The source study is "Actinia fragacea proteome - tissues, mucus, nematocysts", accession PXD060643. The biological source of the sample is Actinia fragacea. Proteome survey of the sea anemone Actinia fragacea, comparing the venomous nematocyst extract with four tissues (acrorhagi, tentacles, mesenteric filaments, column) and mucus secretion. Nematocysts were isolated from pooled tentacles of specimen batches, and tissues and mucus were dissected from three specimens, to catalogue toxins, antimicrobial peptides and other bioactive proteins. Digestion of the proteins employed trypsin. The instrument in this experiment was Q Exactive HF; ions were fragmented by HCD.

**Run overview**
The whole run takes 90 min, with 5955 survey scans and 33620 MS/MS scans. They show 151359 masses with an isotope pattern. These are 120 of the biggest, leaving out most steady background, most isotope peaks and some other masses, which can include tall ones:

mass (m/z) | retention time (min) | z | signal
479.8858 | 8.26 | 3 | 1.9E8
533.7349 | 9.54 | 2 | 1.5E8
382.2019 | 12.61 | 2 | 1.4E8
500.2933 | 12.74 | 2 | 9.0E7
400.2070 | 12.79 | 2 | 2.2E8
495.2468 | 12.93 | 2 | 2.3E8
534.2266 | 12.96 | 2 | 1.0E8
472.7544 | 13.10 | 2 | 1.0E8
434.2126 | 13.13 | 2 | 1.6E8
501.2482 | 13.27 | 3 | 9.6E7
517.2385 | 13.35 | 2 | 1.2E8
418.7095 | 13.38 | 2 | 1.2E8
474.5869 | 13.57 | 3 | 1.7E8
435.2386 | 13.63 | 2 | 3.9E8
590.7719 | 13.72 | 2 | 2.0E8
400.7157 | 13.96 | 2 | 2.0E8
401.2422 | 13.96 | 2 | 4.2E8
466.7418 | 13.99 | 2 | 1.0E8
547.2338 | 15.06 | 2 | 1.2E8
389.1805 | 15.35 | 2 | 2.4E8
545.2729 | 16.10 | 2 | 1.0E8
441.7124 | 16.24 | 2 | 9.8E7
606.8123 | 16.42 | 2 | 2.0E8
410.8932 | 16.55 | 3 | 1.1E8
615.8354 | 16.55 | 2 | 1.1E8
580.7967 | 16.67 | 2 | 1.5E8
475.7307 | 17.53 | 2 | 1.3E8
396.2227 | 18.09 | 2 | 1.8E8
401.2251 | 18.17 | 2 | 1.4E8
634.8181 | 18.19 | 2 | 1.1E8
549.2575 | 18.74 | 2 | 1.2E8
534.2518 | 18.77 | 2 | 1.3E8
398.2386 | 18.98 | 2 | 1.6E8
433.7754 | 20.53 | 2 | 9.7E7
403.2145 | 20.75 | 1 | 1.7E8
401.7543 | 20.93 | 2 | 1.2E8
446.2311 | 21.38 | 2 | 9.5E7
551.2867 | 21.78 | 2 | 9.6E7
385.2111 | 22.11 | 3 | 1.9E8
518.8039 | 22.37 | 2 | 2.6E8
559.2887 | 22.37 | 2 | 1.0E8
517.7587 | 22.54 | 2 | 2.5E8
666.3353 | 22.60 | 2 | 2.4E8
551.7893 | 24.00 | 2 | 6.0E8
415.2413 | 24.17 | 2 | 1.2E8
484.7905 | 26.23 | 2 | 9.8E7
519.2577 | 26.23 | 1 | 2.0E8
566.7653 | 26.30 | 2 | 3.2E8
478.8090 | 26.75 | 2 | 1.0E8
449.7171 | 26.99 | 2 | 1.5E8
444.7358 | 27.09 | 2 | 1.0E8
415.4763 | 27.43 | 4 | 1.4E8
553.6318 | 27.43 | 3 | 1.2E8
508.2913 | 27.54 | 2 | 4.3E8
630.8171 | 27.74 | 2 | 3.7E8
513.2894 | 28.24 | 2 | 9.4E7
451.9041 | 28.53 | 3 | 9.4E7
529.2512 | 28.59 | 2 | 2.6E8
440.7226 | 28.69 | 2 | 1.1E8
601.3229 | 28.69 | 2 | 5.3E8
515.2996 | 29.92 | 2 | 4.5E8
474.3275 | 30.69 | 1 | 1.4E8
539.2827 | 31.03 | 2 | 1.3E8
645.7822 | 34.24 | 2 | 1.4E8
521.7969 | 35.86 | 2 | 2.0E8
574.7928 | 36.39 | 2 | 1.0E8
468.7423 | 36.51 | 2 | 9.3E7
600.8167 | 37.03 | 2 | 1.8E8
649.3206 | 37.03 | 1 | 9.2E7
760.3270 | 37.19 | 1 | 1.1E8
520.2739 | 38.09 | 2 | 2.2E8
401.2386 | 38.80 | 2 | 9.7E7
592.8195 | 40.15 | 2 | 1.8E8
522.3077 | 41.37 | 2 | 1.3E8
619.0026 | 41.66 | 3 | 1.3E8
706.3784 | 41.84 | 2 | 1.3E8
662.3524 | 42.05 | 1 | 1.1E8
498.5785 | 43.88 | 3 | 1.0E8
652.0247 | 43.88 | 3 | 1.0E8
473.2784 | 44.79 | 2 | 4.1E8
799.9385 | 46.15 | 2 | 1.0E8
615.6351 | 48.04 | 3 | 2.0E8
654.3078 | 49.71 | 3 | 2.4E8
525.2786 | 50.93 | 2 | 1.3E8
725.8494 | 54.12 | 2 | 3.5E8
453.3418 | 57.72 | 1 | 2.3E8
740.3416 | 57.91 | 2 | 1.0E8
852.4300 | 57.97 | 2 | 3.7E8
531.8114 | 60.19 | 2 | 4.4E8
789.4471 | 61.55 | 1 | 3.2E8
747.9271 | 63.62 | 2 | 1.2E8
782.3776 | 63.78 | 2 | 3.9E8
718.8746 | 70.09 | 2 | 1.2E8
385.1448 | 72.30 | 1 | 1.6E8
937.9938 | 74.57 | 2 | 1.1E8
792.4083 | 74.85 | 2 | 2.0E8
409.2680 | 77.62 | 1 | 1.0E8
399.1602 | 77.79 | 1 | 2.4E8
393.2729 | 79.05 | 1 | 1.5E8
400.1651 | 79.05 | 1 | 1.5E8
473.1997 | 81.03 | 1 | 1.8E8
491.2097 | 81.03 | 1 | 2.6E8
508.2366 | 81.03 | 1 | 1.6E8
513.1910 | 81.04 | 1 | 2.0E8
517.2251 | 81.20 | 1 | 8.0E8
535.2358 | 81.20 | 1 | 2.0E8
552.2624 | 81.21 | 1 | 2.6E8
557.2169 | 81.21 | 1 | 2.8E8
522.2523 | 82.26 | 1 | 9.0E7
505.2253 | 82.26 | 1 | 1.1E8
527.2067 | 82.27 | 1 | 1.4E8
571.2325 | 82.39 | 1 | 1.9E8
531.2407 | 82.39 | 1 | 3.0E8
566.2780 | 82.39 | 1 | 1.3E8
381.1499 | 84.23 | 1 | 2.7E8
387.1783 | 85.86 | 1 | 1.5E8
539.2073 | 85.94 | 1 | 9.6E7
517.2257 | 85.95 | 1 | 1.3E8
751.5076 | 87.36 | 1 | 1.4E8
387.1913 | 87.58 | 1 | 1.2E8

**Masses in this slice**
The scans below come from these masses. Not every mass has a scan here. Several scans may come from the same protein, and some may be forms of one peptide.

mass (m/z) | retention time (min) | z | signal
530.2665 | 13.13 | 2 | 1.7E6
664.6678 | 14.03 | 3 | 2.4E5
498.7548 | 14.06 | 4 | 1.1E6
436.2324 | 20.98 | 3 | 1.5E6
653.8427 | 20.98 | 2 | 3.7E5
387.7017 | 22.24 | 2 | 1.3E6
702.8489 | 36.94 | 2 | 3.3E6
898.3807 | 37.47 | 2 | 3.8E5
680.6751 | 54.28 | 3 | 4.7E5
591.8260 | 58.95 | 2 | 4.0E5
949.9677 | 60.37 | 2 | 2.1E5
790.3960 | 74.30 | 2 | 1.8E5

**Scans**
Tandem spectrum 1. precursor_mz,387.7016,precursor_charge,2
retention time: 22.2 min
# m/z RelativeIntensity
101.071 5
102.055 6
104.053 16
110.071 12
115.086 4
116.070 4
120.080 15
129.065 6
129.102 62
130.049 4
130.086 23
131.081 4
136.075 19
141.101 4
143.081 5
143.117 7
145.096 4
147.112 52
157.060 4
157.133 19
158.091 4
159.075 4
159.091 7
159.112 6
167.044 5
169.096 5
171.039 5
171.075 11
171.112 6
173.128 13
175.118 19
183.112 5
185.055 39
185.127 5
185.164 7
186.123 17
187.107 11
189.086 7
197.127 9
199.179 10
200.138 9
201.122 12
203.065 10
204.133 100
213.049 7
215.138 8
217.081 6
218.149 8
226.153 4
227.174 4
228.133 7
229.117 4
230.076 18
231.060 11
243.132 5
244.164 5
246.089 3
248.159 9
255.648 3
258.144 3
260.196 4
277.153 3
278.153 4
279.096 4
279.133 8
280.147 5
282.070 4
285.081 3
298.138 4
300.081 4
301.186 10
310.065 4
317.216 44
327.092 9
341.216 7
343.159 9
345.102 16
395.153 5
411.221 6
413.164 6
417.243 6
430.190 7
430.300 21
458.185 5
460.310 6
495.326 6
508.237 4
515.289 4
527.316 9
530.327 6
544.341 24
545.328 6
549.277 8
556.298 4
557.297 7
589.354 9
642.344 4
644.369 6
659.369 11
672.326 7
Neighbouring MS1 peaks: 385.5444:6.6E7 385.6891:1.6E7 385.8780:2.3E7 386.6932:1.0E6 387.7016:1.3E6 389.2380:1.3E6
Peak labels:
147.112 → y1 +K
218.149 → y2 +A
317.216 → y3 +V
430.300 → y4 +I
545.328 → y5 +D
659.369 → y6 +N
230.076 → b2 +DN
345.102 → b3 +D
458.185 → b4 +I
129.102 → y1-H2O
130.086 → y1-NH3
200.138 → y2-H2O
201.122 → y2-NH3
527.316 → y5-H2O
642.344 → y6-NH3
213.049 → b2-NH3
327.092 → b3-H2O
430.190 → a4
343.159 → NDI internal
Best candidate: DNDIVAK, probability 0.99
Source protein: dCMP deaminase (LOC116299601, A0A6P8IAD1, Actinia tenebrosa)

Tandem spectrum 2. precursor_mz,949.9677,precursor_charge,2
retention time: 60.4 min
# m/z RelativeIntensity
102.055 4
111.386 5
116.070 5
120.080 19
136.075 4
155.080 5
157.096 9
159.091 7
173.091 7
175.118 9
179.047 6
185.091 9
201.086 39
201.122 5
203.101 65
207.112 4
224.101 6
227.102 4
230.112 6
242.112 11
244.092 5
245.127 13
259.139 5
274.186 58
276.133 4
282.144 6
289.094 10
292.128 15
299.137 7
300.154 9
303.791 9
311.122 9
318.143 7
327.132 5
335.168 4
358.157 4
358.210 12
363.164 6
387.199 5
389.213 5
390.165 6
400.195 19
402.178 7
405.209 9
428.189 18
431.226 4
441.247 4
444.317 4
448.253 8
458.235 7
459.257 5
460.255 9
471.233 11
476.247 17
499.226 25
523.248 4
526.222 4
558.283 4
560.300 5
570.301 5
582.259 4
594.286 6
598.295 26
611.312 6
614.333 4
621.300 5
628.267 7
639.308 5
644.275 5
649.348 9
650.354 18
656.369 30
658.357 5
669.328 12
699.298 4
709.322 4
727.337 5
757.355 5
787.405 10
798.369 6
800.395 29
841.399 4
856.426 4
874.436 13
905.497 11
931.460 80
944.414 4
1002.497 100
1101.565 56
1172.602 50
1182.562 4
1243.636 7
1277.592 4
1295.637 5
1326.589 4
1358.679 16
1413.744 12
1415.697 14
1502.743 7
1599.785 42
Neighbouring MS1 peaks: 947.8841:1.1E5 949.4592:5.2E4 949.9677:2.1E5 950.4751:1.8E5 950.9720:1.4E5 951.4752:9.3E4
Peak labels:
175.118 → y1 +R
274.186 → y2 +V
389.213 → y3 +D
656.369 → y6 +PVA
787.405 → y7 +M
874.436 → y8 +S
931.460 → y9 +G
1002.497 → y10 +A
1101.565 → y11 +V
1172.602 → y12 +A
1358.679 → y13 +W
1415.697 → y14 +G
1502.743 → y15 +S
1599.785 → y16 +P
800.395 → y16++
201.086 → b2 +EA
300.154 → b3 +V
727.337 → b7
798.369 → b8 +A
856.426 → y8-H2O
282.144 → b3-H2O
523.248 → b6-H2O
709.322 → b7-H2O
102.055 → a1
173.091 → a2
157.096 → PS-CO internal
185.091 → PS internal
224.101 → PSG-H2O internal
242.112 → PSG internal
428.189 → PSGW internal
499.226 → PSGWA internal
598.295 → PSGWAV internal
159.091 → Imm-W
Best candidate: EAVPSGWAVAGSMPVADVR, probability 0.99
Source protein: Scaffold attachment factor B1-like isoform X1 (LOC116296390, A0A6P8I6C1, Actinia tenebrosa)

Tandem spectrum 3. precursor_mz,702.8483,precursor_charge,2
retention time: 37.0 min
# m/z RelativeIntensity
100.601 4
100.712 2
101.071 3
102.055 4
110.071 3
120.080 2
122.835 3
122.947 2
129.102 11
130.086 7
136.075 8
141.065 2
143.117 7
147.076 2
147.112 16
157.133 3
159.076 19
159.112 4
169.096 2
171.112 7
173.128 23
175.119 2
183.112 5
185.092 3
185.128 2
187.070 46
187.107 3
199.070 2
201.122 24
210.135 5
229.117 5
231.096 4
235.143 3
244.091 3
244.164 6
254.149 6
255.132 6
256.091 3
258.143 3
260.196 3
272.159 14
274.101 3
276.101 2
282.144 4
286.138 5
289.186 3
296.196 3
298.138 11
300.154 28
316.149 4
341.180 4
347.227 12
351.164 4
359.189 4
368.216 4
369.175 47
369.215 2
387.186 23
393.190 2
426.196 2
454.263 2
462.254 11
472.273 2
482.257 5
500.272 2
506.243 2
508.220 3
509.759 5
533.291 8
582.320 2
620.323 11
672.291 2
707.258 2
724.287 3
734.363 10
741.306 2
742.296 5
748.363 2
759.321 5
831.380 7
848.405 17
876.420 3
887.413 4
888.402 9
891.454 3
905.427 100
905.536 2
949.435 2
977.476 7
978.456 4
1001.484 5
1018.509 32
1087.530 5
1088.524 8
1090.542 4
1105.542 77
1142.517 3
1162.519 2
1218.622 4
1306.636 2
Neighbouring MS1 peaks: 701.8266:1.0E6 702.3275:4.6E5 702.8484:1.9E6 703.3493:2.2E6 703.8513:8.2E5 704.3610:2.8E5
Peak labels:
147.112 → y1 +K
260.196 → y2 +I
347.227 → y3 +S
462.254 → y4 +N[Deamidated]
533.291 → y5 +A
620.323 → y6 +S
734.363 → y7 +N
848.405 → y8 +N
905.427 → y9 +G
1018.509 → y10 +L
509.759 → y10++
1105.542 → y11 +S
1218.622 → y12 +I
187.070 → b2 +DA
300.154 → b3 +I
387.186 → b4 +S
500.272 → b5 +L
129.102 → y1-H2O
130.086 → y1-NH3
831.380 → y8-NH3
887.413 → y9-H2O
888.402 → y9-NH3
1001.484 → y10-NH3
1087.530 → y11-H2O
1088.524 → y11-NH3
282.144 → b3-H2O
369.175 → b4-H2O
482.257 → b5-H2O
159.076 → a2
272.159 → a3
359.189 → a4
472.273 → a5
143.117 → LG-CO internal
157.133 → AI-CO internal
171.112 → LG internal
173.128 → IS-CO internal
183.112 → IS-H2O internal
185.128 → AI internal
201.122 → IS internal
256.091 → SAN[Deamidated]-H2O internal
258.143 → SLG internal
274.101 → SAN[Deamidated] internal
298.138 → N[Deamidated]SI-H2O internal
316.149 → N[Deamidated]SI internal
Best candidate: DAISLGNNSAN[Deamidated]SIK, probability 0.99
Source protein: Scaffold attachment factor B1-like isoform X1 (LOC116296390, A0A6P8I6C1, Actinia tenebrosa)

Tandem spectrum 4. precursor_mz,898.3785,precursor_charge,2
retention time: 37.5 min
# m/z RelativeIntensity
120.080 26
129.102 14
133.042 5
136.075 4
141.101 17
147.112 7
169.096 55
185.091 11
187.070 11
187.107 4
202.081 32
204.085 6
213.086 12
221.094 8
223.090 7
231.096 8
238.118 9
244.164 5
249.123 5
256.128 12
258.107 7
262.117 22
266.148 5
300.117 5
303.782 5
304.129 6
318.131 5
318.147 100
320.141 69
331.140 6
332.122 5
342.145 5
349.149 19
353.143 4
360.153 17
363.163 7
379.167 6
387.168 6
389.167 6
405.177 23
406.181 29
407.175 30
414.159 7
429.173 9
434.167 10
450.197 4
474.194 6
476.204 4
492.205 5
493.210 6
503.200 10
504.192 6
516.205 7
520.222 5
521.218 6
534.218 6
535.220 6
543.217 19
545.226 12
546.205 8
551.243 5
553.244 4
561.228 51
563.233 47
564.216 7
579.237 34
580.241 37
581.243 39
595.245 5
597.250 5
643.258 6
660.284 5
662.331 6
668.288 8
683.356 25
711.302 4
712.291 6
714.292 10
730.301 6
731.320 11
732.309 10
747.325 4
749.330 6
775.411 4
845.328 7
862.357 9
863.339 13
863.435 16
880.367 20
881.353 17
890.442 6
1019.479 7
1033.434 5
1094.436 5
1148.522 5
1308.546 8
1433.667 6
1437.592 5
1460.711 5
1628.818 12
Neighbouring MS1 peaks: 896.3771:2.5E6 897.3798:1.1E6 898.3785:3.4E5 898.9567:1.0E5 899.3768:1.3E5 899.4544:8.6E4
Peak labels:
147.112 → y1 +K
244.164 → y2 +P
662.331 → y6
775.411 → y7 +L
890.442 → y8 +D
1019.479 → y9 +E
1148.522 → y10 +Q[Deamidated]
1308.546 → y11 +C[Carbamidomethyl]
1437.592 → y12 +E
187.070 → b2 +DA
258.107 → b3 +A
129.102 → y1-H2O
133.042 → Imm-C(cam)
Best candidate: DAATEC[Carbamidomethyl]Q[Deamidated]EDLTSETPK, probability 0.90
Source protein: Uncharacterized protein LOC116287253 isoform X1 (LOC116287253, A0A6P8H2A9, Actinia tenebrosa)

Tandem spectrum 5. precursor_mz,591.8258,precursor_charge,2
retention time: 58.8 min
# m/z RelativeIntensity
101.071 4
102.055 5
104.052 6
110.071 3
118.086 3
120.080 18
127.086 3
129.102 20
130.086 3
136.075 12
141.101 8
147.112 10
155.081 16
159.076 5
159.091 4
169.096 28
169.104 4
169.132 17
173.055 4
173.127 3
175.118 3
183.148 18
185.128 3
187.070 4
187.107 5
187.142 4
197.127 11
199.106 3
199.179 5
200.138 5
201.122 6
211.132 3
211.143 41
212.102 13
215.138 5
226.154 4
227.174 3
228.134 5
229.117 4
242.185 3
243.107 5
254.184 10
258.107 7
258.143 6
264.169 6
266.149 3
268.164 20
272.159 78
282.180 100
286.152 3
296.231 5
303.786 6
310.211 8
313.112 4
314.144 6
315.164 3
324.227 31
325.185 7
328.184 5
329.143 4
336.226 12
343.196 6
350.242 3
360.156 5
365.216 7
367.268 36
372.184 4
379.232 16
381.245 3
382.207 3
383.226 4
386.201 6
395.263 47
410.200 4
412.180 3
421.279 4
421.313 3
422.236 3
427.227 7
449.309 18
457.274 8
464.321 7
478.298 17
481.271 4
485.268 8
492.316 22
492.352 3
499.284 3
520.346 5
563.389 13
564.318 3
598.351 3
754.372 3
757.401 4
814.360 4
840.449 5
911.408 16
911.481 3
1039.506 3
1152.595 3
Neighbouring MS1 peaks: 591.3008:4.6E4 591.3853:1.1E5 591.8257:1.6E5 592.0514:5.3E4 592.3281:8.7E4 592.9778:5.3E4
Peak labels:
118.086 → y1 +V
272.159 → y3 +PG
343.196 → y4 +A
228.134 → b3 +AGV
315.164 → b4 +S
372.184 → b5 +G
485.268 → b6 +I
598.351 → b7 +L
840.449 → b10 +GAN
911.481 → b11 +A
325.185 → y4-H2O
101.071 → a2
200.138 → a3
457.274 → a6
Best candidate: AGVSGILGANAPGV, probability 0.85
Source protein: Scaffold attachment factor B1-like isoform X1 (LOC116296390, A0A6P8I6C1, Actinia tenebrosa)

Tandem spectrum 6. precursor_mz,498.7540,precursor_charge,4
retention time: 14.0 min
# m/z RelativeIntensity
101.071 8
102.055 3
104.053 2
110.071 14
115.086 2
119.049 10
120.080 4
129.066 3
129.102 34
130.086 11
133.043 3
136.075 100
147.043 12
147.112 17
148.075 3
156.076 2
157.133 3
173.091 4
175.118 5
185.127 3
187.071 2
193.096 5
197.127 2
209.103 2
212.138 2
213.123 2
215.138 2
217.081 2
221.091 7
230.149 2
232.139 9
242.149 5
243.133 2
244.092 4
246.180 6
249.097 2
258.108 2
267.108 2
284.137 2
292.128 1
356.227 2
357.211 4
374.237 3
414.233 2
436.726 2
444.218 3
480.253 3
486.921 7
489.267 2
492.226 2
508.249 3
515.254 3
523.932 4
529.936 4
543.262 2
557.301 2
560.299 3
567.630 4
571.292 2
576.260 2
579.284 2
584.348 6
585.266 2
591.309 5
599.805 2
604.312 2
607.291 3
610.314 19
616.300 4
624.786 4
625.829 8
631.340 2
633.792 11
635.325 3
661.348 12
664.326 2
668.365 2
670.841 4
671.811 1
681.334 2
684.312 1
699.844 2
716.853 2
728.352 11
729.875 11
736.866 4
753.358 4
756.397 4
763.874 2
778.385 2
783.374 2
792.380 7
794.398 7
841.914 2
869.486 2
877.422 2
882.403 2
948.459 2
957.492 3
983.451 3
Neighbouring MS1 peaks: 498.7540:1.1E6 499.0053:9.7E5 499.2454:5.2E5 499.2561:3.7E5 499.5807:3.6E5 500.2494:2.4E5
Peak labels:
147.112 → y1 +K
246.180 → y2 +V
374.237 → y3 +Q
489.267 → y4 +D
560.299 → y5 +A
631.340 → y6 +A
957.492 → y10
557.301 → y11++ +R
625.829 → y12++ +H
661.348 → y13++ +A
729.875 → y14++ +H
486.921 → y14+++
794.398 → y15++ +E
529.936 → y15+++
567.630 → y16+++ +I
591.309 → y17+++ +A
610.314 → y18+++ +G
221.091 → b2 +YG
292.128 → b3 +A
681.334 → b13++
716.853 → b14++ +A
129.102 → y1-H2O
130.086 → y1-NH3
356.227 → y3-H2O
357.211 → y3-NH3
193.096 → a2
129.066 → GA internal
157.133 → AI-CO internal
185.127 → AI internal
187.071 → AD internal
209.103 → HA internal
215.138 → IE-CO internal
242.149 → GAI internal
243.133 → IE internal
244.092 → DQ internal
249.097 → EH-H2O internal
258.108 → AAD internal
267.108 → EH internal
101.071 → Imm-Q
102.055 → Imm-E
110.071 → Imm-H
136.075 → Imm-Y
Best candidate: YGAIEHAHRPSAAAADQVK, probability 0.99
Source protein: Scaffold attachment factor B1-like isoform X1 (LOC116296390, A0A6P8I6C1, Actinia tenebrosa)

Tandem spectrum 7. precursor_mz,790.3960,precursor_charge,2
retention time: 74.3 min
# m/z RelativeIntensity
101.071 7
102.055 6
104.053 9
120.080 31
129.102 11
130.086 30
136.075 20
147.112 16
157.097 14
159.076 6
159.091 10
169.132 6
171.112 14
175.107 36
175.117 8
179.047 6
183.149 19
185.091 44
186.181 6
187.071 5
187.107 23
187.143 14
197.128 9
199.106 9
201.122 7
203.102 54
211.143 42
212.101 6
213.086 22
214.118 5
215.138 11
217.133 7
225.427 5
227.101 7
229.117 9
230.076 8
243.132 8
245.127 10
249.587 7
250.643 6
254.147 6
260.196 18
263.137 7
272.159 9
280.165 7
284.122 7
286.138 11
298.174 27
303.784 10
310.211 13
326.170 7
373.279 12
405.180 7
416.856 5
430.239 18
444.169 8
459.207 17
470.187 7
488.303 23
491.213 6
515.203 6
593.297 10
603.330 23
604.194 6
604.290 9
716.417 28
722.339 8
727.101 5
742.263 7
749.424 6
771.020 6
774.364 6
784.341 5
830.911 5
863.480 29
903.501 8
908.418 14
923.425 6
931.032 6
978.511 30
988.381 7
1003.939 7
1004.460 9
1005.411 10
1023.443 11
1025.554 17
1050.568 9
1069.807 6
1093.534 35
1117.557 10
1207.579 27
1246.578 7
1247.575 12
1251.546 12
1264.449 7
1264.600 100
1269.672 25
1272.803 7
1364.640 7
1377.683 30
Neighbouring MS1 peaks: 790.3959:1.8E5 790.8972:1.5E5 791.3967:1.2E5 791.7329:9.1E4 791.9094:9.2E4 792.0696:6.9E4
Peak labels:
147.112 → y1 +K
260.196 → y2 +L
373.279 → y3 +I
488.303 → y4 +D
603.330 → y5 +D
716.417 → y6 +L
863.480 → y7 +F
978.511 → y8 +D
1093.534 → y9 +D
1207.579 → y10 +N
604.290 → y10++
1264.600 → y11 +G
1377.683 → y12 +L
203.102 → b2 +TT
129.102 → y1-H2O
130.086 → y1-NH3
1246.578 → y11-H2O
1247.575 → y11-NH3
185.091 → b2-H2O
298.174 → b3-H2O
175.107 → a2
171.112 → LG internal
187.143 → TL-CO internal
197.128 → TL-H2O internal
201.122 → LD-CO internal
215.138 → TL internal
229.117 → LD internal
230.076 → ND internal
254.147 → TLG-H2O internal
272.159 → TLG internal
491.213 → DDFL internal
120.080 → Imm-F
Best candidate: TTLGNDDFLDDILK, probability 0.99
Source protein: DNA polymerase (LOC116292005, A0A6P8HJP2, Actinia tenebrosa)

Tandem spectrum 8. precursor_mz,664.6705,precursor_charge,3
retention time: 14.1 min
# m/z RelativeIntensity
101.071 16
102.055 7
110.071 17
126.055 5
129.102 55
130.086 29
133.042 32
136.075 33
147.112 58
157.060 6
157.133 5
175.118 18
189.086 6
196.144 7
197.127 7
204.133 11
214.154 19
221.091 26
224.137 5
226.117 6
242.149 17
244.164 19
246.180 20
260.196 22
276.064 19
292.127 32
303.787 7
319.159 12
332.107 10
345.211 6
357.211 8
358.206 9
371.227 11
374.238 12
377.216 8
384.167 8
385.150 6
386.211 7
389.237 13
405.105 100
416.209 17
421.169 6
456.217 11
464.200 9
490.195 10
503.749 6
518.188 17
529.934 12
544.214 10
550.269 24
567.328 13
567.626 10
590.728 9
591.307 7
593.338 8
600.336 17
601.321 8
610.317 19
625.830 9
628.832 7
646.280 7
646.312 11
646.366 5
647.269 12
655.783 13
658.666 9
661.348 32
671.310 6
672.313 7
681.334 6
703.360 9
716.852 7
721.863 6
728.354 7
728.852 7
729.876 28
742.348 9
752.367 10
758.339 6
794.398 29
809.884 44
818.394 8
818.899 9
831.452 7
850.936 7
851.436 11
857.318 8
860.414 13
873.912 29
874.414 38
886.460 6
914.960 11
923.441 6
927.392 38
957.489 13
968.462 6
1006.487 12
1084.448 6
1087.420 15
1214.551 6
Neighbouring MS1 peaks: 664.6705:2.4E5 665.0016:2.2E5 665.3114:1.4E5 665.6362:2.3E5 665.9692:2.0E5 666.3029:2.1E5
Same neutral mass as scan 6, at another charge and at about the same time. Recurring here: that scan's y10, y12++, y13++, y14++, y15++, y16+++, y17+++ and y18+++.
Peak labels:
147.112 → y1 +K
246.180 → y2 +V
374.238 → y3 +Q
957.489 → y10
625.830 → y12++ +HR
661.348 → y13++ +A
729.876 → y14++ +H
794.398 → y15++ +E
850.936 → y16++ +I
567.626 → y16+++
886.460 → y17++ +A
591.307 → y17+++
914.960 → y18++ +G
610.317 → y18+++
221.091 → b2 +YG
292.127 → b3 +A
671.310 → b6 +IEH
742.348 → b7 +A
681.334 → b13++
716.852 → b14++ +A
752.367 → b15++ +A
809.884 → b16++ +D
873.912 → b17++ +Q
923.441 → b18++ +V
129.102 → y1-H2O
130.086 → y1-NH3
357.211 → y3-NH3
658.666 → precursor-H2O+++
242.149 → GAI internal
101.071 → Imm-Q
102.055 → Imm-E
110.071 → Imm-H
136.075 → Imm-Y
851.436 → y16++ iso1
874.414 → b17++ iso1
Best candidate: YGAIEHAHRPSAAAADQVK, probability 0.99
Source protein: Scaffold attachment factor B1-like isoform X1 (LOC116296390, A0A6P8I6C1, Actinia tenebrosa)

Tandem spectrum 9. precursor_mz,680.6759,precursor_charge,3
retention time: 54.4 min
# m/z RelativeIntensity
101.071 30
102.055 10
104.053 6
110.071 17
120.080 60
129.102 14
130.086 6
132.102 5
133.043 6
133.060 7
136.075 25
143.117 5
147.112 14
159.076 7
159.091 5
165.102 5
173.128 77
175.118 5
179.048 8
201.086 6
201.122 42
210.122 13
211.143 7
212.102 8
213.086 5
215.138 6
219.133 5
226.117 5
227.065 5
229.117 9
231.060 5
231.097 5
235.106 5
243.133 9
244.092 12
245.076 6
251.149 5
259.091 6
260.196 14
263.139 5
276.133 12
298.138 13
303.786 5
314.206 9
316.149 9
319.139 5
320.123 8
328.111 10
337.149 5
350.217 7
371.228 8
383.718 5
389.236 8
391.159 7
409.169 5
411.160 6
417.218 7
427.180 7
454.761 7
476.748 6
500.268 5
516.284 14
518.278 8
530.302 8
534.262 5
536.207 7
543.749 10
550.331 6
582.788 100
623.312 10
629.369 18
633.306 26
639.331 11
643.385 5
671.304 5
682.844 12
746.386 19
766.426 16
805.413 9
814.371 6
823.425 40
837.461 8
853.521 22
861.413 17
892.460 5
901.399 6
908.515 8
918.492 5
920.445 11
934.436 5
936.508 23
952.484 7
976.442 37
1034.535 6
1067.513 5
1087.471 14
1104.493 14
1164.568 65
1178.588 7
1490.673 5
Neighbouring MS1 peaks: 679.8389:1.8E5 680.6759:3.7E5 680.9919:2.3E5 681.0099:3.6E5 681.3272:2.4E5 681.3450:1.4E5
Peak labels:
147.112 → y1 +K
260.196 → y2 +L
389.236 → y3 +E
518.278 → y4 +E
633.306 → y5 +D
746.386 → y6 +L
861.413 → y7 +D
976.442 → y8 +D
1104.493 → y9 +Q
1490.673 → y13
814.371 → y14++ +H
920.445 → y16++ +IV
201.122 → b2 +SL
314.206 → b3 +I
550.331 → b5 +VH
823.425 → b8 +TDG
936.508 → b9 +I
129.102 → y1-H2O
130.086 → y1-NH3
371.228 → y3-H2O
500.268 → y4-H2O
1087.471 → y9-NH3
543.749 → y9-H2O++
805.413 → b8-H2O
918.492 → b9-H2O
173.128 → a2
908.515 → a9
350.217 → IVH internal
411.160 → HTDG internal
101.071 → Imm-Q
102.055 → Imm-E
110.071 → Imm-H
Best candidate: SLIVHTDGIQDDLDEELK, probability 0.99
Source protein: Scaffold attachment factor B1-like isoform X1 (LOC116296390, A0A6P8I6C1, Actinia tenebrosa)

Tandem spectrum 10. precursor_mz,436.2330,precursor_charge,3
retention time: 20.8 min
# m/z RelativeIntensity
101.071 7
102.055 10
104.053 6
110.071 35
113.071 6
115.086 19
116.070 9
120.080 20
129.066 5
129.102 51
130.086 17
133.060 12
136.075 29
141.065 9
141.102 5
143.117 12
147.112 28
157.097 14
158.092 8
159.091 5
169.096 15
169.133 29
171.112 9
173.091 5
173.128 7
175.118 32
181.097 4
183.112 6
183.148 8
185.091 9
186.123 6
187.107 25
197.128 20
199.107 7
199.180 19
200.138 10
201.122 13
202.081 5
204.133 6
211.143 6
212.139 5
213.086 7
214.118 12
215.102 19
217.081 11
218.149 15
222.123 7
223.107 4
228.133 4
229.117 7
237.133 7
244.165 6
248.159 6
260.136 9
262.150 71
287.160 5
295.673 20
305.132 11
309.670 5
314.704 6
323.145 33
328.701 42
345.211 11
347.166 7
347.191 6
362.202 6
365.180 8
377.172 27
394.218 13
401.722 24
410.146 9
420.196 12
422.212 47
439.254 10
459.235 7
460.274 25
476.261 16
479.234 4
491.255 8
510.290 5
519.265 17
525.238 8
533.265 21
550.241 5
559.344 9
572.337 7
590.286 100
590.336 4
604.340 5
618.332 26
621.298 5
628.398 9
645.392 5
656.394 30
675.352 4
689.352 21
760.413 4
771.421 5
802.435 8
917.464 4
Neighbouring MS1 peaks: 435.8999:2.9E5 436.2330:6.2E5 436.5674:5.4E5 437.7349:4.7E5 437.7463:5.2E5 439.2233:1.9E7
Peak labels:
175.118 → y1 +R
262.150 → y2 +S
377.172 → y3 +D
533.265 → y5 +GV
590.286 → y6 +G
689.352 → y7 +V
323.145 → b3 +GQH
422.212 → b4 +V
519.265 → b5 +P
260.136 → b5++
618.332 → b6 +V
309.670 → b6++
305.132 → b3-H2O
158.092 → a2
394.218 → a4
590.336 → a6
214.118 → VGG internal
101.071 → Imm-Q
110.071 → Imm-H
Best candidate: GQHVPVVGGVDSR, probability 0.99
Source protein: Scaffold attachment factor B1-like isoform X1 (LOC116296390, A0A6P8I6C1, Actinia tenebrosa)

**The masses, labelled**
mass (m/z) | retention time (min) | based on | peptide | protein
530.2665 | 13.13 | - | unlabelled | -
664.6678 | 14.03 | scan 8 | YGAIEHAHRPSAAAADQVK | Scaffold attachment factor B1-like isoform X1 (A0A6P8I6C1)
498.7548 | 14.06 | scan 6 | YGAIEHAHRPSAAAADQVK | Scaffold attachment factor B1-like isoform X1 (A0A6P8I6C1)
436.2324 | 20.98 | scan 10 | GQHVPVVGGVDSR | Scaffold attachment factor B1-like isoform X1 (A0A6P8I6C1)
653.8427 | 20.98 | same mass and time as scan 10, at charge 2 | GQHVPVVGGVDSR | Scaffold attachment factor B1-like isoform X1 (A0A6P8I6C1)
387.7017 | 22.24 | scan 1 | DNDIVAK | dCMP deaminase (A0A6P8IAD1)
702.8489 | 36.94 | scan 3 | DAISLGNNSAN[Deamidated]SIK | Scaffold attachment factor B1-like isoform X1 (A0A6P8I6C1)
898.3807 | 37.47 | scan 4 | DAATEC[Carbamidomethyl]Q[Deamidated]EDLTSETPK | Uncharacterized protein LOC116287253 isoform X1 (A0A6P8H2A9)
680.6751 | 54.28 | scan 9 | SLIVHTDGIQDDLDEELK | Scaffold attachment factor B1-like isoform X1 (A0A6P8I6C1)
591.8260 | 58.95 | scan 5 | AGVSGILGANAPGV | Scaffold attachment factor B1-like isoform X1 (A0A6P8I6C1)
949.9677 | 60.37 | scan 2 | EAVPSGWAVAGSMPVADVR | Scaffold attachment factor B1-like isoform X1 (A0A6P8I6C1)
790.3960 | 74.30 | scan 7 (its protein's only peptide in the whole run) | TTLGNDDFLDDILK | DNA polymerase (A0A6P8HJP2) (rests on one peptide)

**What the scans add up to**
- Scans 2, 3, 5, 6, 8, 9 and 10: 6 peptides of Scaffold attachment factor B1-like isoform X1 (LOC116296390, A0A6P8I6C1, Actinia tenebrosa). These scans cover residues 243-256, 279-296, 931-944, 987-1018 and 1102-1120 of its 1158 residues.